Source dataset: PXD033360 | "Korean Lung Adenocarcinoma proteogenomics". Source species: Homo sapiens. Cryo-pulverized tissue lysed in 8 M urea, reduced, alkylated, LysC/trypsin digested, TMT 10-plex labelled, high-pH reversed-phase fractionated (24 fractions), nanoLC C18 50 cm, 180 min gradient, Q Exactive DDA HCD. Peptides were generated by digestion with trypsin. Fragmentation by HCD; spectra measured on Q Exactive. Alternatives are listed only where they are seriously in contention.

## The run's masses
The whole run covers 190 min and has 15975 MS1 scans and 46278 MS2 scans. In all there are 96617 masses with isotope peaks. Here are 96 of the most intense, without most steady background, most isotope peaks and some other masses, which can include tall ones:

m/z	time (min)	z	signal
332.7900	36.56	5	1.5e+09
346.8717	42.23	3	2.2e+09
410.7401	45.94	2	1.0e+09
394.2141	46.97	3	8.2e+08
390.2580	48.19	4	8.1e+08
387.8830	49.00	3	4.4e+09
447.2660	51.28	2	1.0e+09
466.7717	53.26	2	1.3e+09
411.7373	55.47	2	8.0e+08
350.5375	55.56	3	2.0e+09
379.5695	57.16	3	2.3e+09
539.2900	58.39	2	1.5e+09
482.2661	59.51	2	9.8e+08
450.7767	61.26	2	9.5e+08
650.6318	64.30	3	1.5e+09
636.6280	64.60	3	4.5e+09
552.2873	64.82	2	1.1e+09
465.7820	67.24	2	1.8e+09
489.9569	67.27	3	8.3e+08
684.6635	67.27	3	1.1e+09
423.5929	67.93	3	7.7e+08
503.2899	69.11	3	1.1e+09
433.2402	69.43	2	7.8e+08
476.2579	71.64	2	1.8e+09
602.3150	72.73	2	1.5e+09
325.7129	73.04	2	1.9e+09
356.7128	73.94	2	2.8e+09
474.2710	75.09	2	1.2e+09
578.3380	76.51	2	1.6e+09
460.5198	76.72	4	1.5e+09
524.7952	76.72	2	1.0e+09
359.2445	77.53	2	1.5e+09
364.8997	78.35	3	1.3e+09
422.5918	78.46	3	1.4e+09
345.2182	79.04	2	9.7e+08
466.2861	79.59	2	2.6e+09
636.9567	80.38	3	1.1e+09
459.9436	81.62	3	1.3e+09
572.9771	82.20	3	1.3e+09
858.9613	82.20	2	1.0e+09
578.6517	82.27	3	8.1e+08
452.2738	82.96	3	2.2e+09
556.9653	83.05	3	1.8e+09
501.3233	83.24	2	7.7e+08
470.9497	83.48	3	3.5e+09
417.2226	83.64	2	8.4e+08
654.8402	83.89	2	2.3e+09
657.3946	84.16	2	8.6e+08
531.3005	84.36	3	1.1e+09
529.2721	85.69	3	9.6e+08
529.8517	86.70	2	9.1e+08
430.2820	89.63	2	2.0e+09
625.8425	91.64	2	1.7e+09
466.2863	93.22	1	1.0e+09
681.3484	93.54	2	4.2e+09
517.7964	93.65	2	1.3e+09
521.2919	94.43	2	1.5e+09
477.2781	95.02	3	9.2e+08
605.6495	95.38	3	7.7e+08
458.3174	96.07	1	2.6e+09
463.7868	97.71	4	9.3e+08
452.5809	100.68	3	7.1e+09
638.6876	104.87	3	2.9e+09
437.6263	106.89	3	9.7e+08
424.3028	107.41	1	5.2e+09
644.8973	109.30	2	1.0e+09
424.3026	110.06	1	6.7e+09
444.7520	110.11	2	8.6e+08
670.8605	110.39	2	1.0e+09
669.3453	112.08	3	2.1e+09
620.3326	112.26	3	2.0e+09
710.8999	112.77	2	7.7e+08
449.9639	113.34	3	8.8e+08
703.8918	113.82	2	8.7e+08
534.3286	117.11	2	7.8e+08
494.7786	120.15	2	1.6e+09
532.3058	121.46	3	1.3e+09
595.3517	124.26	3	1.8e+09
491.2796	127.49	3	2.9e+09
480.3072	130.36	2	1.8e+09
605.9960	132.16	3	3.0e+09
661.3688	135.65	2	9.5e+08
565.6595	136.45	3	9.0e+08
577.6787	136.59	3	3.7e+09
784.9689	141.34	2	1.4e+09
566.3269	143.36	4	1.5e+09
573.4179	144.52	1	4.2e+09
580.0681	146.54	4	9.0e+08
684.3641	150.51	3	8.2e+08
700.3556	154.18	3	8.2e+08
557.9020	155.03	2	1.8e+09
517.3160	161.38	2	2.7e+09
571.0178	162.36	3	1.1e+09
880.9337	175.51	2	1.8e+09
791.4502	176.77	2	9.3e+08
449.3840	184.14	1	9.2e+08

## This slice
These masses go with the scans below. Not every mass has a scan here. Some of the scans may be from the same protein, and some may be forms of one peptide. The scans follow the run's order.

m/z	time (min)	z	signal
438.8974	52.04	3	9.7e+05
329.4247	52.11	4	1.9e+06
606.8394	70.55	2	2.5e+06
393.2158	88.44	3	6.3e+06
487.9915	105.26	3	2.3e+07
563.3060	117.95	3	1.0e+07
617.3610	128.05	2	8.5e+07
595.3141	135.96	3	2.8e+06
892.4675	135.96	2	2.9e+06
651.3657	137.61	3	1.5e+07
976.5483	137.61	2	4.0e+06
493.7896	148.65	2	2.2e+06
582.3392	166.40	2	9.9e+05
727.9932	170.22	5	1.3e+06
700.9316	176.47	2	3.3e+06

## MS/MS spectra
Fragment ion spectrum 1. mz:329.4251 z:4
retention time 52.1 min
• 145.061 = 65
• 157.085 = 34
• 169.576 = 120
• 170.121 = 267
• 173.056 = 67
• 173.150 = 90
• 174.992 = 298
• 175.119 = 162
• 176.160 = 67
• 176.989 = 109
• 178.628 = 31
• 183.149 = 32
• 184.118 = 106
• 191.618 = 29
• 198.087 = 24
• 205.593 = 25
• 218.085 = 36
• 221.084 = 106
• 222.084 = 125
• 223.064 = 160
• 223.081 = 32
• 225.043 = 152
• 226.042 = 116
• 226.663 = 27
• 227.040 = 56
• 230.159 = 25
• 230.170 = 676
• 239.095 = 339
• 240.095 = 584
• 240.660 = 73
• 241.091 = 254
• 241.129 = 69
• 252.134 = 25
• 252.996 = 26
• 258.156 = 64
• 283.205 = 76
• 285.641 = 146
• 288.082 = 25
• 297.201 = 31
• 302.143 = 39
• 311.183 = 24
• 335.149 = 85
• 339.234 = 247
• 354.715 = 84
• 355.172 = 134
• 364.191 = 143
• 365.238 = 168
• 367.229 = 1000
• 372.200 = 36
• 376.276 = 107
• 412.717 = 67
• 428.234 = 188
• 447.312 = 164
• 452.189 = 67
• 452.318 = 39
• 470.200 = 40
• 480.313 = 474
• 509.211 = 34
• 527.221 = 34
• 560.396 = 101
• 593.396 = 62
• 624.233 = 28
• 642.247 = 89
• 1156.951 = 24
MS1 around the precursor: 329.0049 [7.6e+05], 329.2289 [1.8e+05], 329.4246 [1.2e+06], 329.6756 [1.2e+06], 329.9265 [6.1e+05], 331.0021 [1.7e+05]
Assignment: (tmt)-HLLNGDNM(ox)R - 85%; or none of these - 15%
From: Presequence protease, mitochondrial (PITRM1, Q5JRX3)
Annotation: y1 (175.119), b1++ (184.118), whole tag (230.170), b2++ (240.660), y2-CH4SO (258.156), b3++ (297.201), a1 (339.234), b1 (367.229), y3-CH4SO (372.200), a2 (452.318), b2 (480.313), b3 (593.396)

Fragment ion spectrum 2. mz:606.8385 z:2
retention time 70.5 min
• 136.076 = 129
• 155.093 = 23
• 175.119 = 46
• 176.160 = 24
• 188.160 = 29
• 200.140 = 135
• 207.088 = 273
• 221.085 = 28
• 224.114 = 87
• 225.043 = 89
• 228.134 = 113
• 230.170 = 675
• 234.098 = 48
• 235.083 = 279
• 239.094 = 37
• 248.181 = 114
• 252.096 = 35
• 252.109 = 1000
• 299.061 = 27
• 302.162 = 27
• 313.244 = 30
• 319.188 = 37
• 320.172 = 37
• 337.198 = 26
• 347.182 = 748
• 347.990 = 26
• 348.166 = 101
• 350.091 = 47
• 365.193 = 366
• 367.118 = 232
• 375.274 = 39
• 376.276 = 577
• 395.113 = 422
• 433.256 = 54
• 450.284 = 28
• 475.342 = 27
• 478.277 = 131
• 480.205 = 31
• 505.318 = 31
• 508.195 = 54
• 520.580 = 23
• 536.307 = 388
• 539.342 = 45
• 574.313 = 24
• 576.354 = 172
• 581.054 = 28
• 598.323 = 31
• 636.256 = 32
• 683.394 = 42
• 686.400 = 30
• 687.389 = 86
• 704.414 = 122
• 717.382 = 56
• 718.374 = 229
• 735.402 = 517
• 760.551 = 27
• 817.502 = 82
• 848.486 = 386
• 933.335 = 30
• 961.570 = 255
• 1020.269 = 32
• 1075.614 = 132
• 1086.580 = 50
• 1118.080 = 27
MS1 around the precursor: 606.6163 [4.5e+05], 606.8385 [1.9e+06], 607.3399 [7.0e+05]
Assignment: HNLLQAC(cam)K(tmt) - 99%
From: Structural maintenance of chromosomes protein 1A (SMC1A, Q14683)
Annotation: internal-NL-CO (200.140), a2 (224.114), internal-NL (228.134), whole tag (230.170), b2-H2O (234.098), b2-NH3 (235.083), b2 (252.109), a3 (337.198), b3-H2O (347.182), b3-NH3 (348.166), b3 (365.193), y1 (376.276), a4 (450.284), b4 (478.277), y2 (536.307), prec-NH3++ (598.323), y4-NH3 (718.374), y4 (735.402), y5 (848.486), y6 (961.570), y7 (1075.614)

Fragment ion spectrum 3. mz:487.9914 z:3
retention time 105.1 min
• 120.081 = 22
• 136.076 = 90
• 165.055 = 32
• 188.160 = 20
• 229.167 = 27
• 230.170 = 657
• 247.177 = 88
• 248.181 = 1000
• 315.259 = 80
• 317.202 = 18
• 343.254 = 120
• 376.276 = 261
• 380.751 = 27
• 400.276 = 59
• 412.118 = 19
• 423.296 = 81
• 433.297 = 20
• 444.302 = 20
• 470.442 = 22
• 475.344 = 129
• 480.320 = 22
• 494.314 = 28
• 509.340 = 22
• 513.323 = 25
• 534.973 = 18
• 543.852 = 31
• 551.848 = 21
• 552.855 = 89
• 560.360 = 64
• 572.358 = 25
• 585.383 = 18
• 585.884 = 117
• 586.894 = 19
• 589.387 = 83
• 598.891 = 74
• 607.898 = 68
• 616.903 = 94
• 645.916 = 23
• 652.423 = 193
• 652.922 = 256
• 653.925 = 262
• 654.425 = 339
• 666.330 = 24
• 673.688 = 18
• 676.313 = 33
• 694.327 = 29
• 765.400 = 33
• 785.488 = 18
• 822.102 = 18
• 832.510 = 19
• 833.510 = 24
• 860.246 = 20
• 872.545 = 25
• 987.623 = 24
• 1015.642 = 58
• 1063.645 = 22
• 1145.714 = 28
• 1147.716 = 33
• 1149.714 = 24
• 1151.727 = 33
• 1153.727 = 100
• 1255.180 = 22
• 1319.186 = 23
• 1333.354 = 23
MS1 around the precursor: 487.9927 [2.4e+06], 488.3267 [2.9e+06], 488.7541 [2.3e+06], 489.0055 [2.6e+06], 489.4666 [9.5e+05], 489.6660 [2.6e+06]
Assignment: (tmt)-LTDK(tmt)AVK(tmt) - 40%; or none of these - 60%
From: E3 ubiquitin-protein ligase UBR4 (UBR4, Q5T4S7), if the peptide is right
Annotation: whole tag (230.170), a1 (315.259), b1 (343.254), y1 (376.276), b2 (444.302), y2 (475.344), b5++ (494.314), b6++ (543.852), y6-NH3++ (551.848), y6++ (560.360), b5 (987.623)

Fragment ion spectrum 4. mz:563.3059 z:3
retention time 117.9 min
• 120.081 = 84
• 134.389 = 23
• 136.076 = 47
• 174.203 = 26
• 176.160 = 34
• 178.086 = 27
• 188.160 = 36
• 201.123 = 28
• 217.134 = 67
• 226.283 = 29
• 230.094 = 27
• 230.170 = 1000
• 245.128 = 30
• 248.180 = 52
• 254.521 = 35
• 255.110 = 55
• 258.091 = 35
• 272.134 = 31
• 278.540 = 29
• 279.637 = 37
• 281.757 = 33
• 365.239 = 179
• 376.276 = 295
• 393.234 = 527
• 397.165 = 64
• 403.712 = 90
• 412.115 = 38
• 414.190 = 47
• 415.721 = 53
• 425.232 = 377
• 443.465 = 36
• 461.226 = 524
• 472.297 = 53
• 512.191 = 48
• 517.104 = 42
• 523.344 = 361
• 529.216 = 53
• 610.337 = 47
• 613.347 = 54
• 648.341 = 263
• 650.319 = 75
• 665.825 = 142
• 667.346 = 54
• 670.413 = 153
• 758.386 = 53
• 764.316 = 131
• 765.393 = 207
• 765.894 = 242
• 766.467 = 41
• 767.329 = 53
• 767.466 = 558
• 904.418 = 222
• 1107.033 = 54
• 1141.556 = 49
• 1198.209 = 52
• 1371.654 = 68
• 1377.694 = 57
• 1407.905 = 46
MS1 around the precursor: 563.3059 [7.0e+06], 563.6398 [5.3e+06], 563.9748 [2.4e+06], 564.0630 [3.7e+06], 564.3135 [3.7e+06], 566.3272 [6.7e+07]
Assignment: (tmt)-YPC(cam)RDPFFK(tmt) - 99%
From: Presequence protease, mitochondrial (PITRM1, Q5JRX3)
Annotation: imm. F (120.081), imm. Y (136.076), internal-PF-CO (217.134), internal-PC(cam)-CO (230.094), whole tag (230.170), internal-PF (245.128), internal-PC(cam) (258.091), internal-RD (272.134), a1 (365.239), y1 (376.276), b1 (393.234), b4++ (403.712), internal-PC(cam)R (414.190), b5++ (461.226), y2 (523.344), internal-PC(cam)RD (529.216), y8++ (648.341), b3 (650.319), y3 (670.413), y4 (767.466), b5-NH3 (904.418)

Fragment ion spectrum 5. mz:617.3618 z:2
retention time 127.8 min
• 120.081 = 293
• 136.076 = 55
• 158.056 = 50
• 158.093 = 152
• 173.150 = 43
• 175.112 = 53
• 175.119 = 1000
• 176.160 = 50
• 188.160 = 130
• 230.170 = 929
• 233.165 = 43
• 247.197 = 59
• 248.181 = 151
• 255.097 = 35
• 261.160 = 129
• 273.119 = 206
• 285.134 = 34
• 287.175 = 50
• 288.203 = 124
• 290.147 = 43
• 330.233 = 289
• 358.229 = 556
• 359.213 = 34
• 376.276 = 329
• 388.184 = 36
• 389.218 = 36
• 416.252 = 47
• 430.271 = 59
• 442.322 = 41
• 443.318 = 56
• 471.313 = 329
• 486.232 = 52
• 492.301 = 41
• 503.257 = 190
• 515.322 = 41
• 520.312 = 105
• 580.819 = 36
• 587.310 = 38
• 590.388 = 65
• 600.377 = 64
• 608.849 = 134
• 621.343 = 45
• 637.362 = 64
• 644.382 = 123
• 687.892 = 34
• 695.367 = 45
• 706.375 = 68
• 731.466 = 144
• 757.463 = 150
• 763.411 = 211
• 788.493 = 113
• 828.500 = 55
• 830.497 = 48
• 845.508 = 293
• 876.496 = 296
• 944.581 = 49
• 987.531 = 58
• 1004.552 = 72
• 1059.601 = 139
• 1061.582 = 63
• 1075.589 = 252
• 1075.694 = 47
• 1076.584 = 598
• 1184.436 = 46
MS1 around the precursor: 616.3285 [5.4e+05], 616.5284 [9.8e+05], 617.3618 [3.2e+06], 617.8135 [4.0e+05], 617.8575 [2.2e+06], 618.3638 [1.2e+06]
Assignment: (tmt)-QLFLGGVDR - 99%
From: ADP/ATP translocase 1 (SLC25A4, P12235)
Annotation: imm. F (120.081), y1-NH3 (158.093), y1 (175.119), whole tag (230.170), internal-LF-CO (233.165), internal-LF (261.160), y2-NH3 (273.119), y2 (290.147), a1 (330.233), b1 (358.229), y3 (389.218), a2 (443.318), b2 (471.313), y5-NH3 (486.232), y5 (503.257), a3 (590.388), b3-H2O (600.377), prec-NH3++ (608.849), b4 (731.466), y7 (763.411), b5 (788.493), b6 (845.508), y8 (876.496), b7 (944.581), b8 (1059.601)

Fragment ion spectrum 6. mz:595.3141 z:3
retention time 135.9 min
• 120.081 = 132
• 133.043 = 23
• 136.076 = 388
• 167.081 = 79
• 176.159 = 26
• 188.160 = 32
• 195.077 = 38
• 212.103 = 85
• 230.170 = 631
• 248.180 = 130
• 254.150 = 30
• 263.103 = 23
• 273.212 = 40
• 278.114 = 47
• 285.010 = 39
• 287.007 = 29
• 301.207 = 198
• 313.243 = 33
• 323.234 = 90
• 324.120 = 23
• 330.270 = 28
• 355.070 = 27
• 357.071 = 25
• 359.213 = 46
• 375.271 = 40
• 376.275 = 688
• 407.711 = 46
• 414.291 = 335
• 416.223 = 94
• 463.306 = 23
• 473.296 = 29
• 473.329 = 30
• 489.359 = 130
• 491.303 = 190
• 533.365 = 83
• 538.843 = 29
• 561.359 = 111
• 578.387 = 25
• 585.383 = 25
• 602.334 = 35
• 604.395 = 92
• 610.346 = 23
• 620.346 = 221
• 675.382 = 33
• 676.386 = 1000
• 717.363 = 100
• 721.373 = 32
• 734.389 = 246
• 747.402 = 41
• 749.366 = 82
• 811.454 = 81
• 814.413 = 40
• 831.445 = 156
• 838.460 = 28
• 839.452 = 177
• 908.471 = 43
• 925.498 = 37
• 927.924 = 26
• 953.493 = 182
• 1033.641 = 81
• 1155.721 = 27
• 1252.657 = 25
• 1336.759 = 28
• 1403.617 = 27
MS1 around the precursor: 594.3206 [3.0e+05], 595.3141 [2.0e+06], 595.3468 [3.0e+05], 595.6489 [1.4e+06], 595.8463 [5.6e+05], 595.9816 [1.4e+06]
Assignment: (tmt)-ALFDYNPNEDK(tmt) - 99%
From: MAGUK p55 subfamily member 7 (MPP7, Q5T2T1)
Annotation: imm. F (120.081), imm. Y (136.076), internal-NP (212.103), whole tag (230.170), internal-FD (263.103), a1 (273.212), internal-YN (278.114), b1 (301.207), y1 (376.275), y5-NH3++ (407.711), b2 (414.291), y5++ (416.223), y2-H2O (473.296), y2 (491.303), a3 (533.365), b3 (561.359), y3-H2O (602.334), y3 (620.346), b4 (676.386), y4-NH3 (717.363), y4 (734.389), a5 (811.454), y5-NH3 (814.413), y5 (831.445), b5 (839.452), a6 (925.498), b6 (953.493)

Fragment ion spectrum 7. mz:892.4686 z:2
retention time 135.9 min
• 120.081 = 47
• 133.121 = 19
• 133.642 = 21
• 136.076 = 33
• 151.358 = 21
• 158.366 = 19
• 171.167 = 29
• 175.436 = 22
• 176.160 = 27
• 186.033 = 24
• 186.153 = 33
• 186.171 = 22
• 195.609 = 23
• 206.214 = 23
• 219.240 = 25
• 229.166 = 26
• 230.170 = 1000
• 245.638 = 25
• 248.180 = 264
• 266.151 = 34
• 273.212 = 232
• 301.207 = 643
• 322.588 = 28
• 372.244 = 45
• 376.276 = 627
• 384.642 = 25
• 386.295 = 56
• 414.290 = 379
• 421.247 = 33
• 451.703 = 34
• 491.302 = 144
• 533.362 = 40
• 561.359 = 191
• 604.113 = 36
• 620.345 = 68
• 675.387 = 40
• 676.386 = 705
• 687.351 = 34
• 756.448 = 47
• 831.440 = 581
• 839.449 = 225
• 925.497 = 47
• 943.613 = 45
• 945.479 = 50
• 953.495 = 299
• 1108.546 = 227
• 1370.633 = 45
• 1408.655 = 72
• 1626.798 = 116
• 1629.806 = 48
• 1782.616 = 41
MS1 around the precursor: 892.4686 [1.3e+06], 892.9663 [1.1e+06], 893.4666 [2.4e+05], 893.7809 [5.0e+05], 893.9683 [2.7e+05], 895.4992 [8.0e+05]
The same neutral mass as scan 6, at another charge and at about the same time. Recurring here: that scan's b3, b4, b5, b6, y1, y2, y3 and y5.
Assignment: (tmt)-ALFDYNPNEDK(tmt) - 99%
From: MAGUK p55 subfamily member 7 (MPP7, Q5T2T1)
Annotation: imm. F (120.081), imm. Y (136.076), whole tag (230.170), a1 (273.212), b1 (301.207), y1 (376.276), a2 (386.295), b2 (414.290), y2 (491.302), a3 (533.362), b3 (561.359), y3 (620.345), b4 (676.386), y5 (831.440), b5 (839.449), a6 (925.497), y6 (945.479), b6 (953.495), y7 (1108.546), y9 (1370.633), b10 (1408.655)

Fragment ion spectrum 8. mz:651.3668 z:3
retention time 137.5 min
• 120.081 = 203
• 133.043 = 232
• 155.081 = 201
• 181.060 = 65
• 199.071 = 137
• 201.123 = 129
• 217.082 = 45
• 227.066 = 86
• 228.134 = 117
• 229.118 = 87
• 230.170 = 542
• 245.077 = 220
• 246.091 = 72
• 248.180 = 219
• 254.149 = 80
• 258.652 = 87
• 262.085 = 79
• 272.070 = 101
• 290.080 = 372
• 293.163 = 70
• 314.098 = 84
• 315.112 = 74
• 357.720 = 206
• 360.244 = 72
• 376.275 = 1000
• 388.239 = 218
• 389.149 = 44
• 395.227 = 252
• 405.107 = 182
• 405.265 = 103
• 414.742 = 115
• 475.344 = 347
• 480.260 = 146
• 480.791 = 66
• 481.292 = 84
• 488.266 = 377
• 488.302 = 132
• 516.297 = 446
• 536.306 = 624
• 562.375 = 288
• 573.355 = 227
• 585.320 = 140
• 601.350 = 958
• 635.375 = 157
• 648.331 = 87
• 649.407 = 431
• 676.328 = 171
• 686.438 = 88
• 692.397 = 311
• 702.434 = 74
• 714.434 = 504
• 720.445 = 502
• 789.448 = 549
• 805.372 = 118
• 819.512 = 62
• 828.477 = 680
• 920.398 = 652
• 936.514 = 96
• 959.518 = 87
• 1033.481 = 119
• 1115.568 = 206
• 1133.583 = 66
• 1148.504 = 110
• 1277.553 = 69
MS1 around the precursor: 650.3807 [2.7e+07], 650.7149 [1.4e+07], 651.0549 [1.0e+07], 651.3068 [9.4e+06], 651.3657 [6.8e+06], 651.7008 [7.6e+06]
Assignment: (tmt)-SGNIINMSSVASSVK(tmt) - 99%
From: Dehydrogenase/reductase SDR family member 6 (BDH2, Q9BUT1)
Annotation: whole tag (230.170), y1 (376.275), y2 (475.344), b3 (488.266), y3 (562.375), a4 (573.355), b4 (601.350), y4 (649.407), a5 (686.438), y5-H2O (702.434), b5 (714.434), y5 (720.445), y6 (819.512), b6 (828.477), b7 (959.518), b9-H2O (1115.568), b9 (1133.583)

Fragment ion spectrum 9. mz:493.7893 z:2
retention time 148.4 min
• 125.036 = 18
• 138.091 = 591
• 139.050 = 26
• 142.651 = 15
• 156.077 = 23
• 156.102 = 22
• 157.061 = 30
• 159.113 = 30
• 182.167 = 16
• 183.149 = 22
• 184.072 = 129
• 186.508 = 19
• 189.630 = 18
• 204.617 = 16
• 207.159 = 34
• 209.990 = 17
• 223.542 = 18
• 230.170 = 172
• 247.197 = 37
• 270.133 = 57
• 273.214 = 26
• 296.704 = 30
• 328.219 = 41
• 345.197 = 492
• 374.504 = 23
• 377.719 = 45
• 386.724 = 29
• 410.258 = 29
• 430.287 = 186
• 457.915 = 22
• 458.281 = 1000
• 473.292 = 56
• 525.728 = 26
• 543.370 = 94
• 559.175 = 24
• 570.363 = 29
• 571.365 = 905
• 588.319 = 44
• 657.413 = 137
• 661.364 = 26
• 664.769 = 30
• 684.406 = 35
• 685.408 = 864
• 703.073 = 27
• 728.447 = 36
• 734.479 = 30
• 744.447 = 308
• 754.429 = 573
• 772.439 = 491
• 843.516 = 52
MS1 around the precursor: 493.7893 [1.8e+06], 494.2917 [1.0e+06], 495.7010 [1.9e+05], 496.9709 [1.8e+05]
Assignment: (tmt)-DLLNSVP - 85%; or none of these - 15%
From: E3 ubiquitin-protein ligase UBR4 (UBR4, Q5T4S7)
Annotation: whole tag (230.170), b1 (345.197), a2 (430.287), b2 (458.281), a3 (543.370), b3 (571.365), a4 (657.413), b4 (685.408), a5 (744.447), b5-H2O (754.429), b5 (772.439)

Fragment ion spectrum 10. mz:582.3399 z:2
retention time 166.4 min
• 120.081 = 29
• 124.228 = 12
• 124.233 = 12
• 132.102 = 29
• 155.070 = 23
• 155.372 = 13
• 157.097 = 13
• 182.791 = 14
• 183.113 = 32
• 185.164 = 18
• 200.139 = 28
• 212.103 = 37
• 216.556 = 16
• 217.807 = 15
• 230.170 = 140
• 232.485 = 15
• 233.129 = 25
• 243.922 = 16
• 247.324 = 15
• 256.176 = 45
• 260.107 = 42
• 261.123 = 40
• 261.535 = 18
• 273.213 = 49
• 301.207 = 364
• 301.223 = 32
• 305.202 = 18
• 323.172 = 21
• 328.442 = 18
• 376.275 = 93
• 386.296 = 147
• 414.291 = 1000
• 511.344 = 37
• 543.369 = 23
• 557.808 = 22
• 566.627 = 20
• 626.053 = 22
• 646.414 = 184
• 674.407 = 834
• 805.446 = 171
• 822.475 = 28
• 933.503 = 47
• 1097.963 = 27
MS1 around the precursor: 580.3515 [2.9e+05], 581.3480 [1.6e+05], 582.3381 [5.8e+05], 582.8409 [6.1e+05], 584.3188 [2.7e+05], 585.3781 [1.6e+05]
Assignment: (tmt)-AIPYMQVI - 99%
From: E3 ubiquitin-protein ligase UBR4 (UBR4, Q5T4S7)
Annotation: y1 (132.102), whole tag (230.170), internal-PY-CO (233.129), internal-MQ (260.107), internal-PY (261.123), a1 (273.213), b1 (301.207), a2 (386.296), b2 (414.291), b3 (511.344), a4 (646.414), b4 (674.407), b5 (805.446), b6 (933.503)

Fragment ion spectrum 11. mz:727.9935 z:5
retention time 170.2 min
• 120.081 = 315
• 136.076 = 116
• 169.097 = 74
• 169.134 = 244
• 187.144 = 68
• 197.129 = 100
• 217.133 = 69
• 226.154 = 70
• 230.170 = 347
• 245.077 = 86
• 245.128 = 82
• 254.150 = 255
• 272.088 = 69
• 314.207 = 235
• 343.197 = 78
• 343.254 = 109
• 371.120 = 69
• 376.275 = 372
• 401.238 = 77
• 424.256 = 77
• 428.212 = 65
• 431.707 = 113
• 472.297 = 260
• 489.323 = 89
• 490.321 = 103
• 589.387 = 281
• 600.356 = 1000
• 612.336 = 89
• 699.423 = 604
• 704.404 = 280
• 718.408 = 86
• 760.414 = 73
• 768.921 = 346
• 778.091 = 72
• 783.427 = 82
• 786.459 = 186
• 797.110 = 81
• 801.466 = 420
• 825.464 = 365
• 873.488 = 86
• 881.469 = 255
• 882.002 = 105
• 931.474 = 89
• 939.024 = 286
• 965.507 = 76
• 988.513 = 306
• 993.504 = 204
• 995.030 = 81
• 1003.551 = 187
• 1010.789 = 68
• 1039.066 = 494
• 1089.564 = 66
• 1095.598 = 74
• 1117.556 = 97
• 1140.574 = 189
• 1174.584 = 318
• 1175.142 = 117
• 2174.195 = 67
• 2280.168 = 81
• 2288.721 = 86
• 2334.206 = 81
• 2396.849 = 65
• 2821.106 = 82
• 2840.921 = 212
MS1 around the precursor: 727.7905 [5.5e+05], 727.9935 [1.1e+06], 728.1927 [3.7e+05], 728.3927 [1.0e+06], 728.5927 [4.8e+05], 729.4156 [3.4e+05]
Assignment: (tmt)-LEQVSSDEGIGTLAENLLEALREHPDVNK(tmt) via the M+1 peak - 99%
From: E3 ubiquitin-protein ligase UBR4 (UBR4, Q5T4S7)
Annotation: whole tag (230.170), internal-DE (245.077), internal-GTLA (343.197), b1 (343.254), y1 (376.275), y5++ (401.238), internal-LAEN (428.212), b2 (472.297), y2 (490.321), y3 (589.387), b3 (600.356), y8++ (612.336), b4 (699.423), y11-NH3++ (760.414), y11++ (768.921), y19+++ (783.427), b5 (786.459), y5 (801.466), y12++ (825.464), b6 (873.488), y13++ (882.002), y14++ (939.024), b7 (988.513), y15-NH3++ (995.030), y15++ (1003.551), y16++ (1039.066), a8 (1089.564), y17++ (1095.598), b8 (1117.556), b9 (1174.584)

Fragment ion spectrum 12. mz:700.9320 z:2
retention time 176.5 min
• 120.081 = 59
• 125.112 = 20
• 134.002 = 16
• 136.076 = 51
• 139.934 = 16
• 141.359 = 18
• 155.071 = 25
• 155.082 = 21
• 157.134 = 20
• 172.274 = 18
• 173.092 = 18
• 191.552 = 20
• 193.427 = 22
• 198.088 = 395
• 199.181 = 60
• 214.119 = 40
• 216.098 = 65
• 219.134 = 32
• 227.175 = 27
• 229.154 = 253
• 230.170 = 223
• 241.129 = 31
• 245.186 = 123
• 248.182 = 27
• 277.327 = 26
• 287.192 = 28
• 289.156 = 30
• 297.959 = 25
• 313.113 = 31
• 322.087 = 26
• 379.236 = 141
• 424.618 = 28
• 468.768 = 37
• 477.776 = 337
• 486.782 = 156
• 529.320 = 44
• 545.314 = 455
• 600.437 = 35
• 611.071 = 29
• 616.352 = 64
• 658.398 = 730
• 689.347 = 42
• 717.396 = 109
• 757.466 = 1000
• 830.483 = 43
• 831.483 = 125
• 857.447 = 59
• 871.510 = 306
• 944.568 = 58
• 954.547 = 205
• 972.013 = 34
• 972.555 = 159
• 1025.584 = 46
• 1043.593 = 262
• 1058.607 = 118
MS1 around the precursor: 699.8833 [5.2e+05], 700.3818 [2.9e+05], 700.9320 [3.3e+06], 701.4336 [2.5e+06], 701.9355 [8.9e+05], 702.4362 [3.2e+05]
Assignment: (tmt)-LSDLVNTAILI - 99%
From: Nuclear pore complex protein Nup133 (NUP133, Q8WUM0)
Annotation: internal-TA-H2O (155.082), internal-TA (173.092), internal-NT-H2O (198.088), internal-VN (214.119), internal-NT (216.098), y2-H2O (227.175), whole tag (230.170), y2 (245.186), b3 (545.314), b4 (658.398), b5 (757.466), b6 (871.510), a7 (944.568), b7-H2O (954.547), b7 (972.555), b8-H2O (1025.584), b8 (1043.593), y10 (1058.607)

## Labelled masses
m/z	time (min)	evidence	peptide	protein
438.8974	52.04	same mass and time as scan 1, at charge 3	(tmt)-HLLNGDNM(ox)R	PITRM1
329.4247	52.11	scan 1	(tmt)-HLLNGDNM(ox)R	PITRM1
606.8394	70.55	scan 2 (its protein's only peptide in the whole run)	HNLLQAC(cam)K(tmt)	SMC1A (rests on one peptide)
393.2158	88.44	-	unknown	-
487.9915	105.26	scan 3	(tmt)-LTDK(tmt)AVK(tmt) (only a guess)	UBR4, if the peptide is right
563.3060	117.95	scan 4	(tmt)-YPC(cam)RDPFFK(tmt)	PITRM1
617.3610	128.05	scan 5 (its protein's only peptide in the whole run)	(tmt)-QLFLGGVDR	SLC25A4 (rests on one peptide)
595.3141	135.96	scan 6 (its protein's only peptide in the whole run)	(tmt)-ALFDYNPNEDK(tmt)	MPP7 (rests on one peptide)
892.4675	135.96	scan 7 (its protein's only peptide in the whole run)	(tmt)-ALFDYNPNEDK(tmt)	MPP7 (rests on one peptide)
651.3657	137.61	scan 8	(tmt)-SGNIINMSSVASSVK(tmt)	BDH2
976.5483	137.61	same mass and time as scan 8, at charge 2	(tmt)-SGNIINMSSVASSVK(tmt)	BDH2
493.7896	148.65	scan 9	(tmt)-DLLNSVP	UBR4
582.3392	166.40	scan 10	(tmt)-AIPYMQVI	UBR4
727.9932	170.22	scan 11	(tmt)-LEQVSSDEGIGTLAENLLEALREHPDVNK(tmt) via the M+1 peak	UBR4
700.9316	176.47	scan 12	(tmt)-LSDLVNTAILI	NUP133

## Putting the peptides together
- Scans 1 and 4: 2 peptides of Presequence protease, mitochondrial (PITRM1, Q5JRX3). These scans cover residues 117-125 and 771-779 of its 1037 residues.
- Scans 9, 10 and 11: 3 peptides of E3 ubiquitin-protein ligase UBR4 (UBR4, Q5T4S7). These scans cover residues 2996-3003, 4751-4779 and 5177-5183 of its 5183 residues. Scan 3 may belong here too.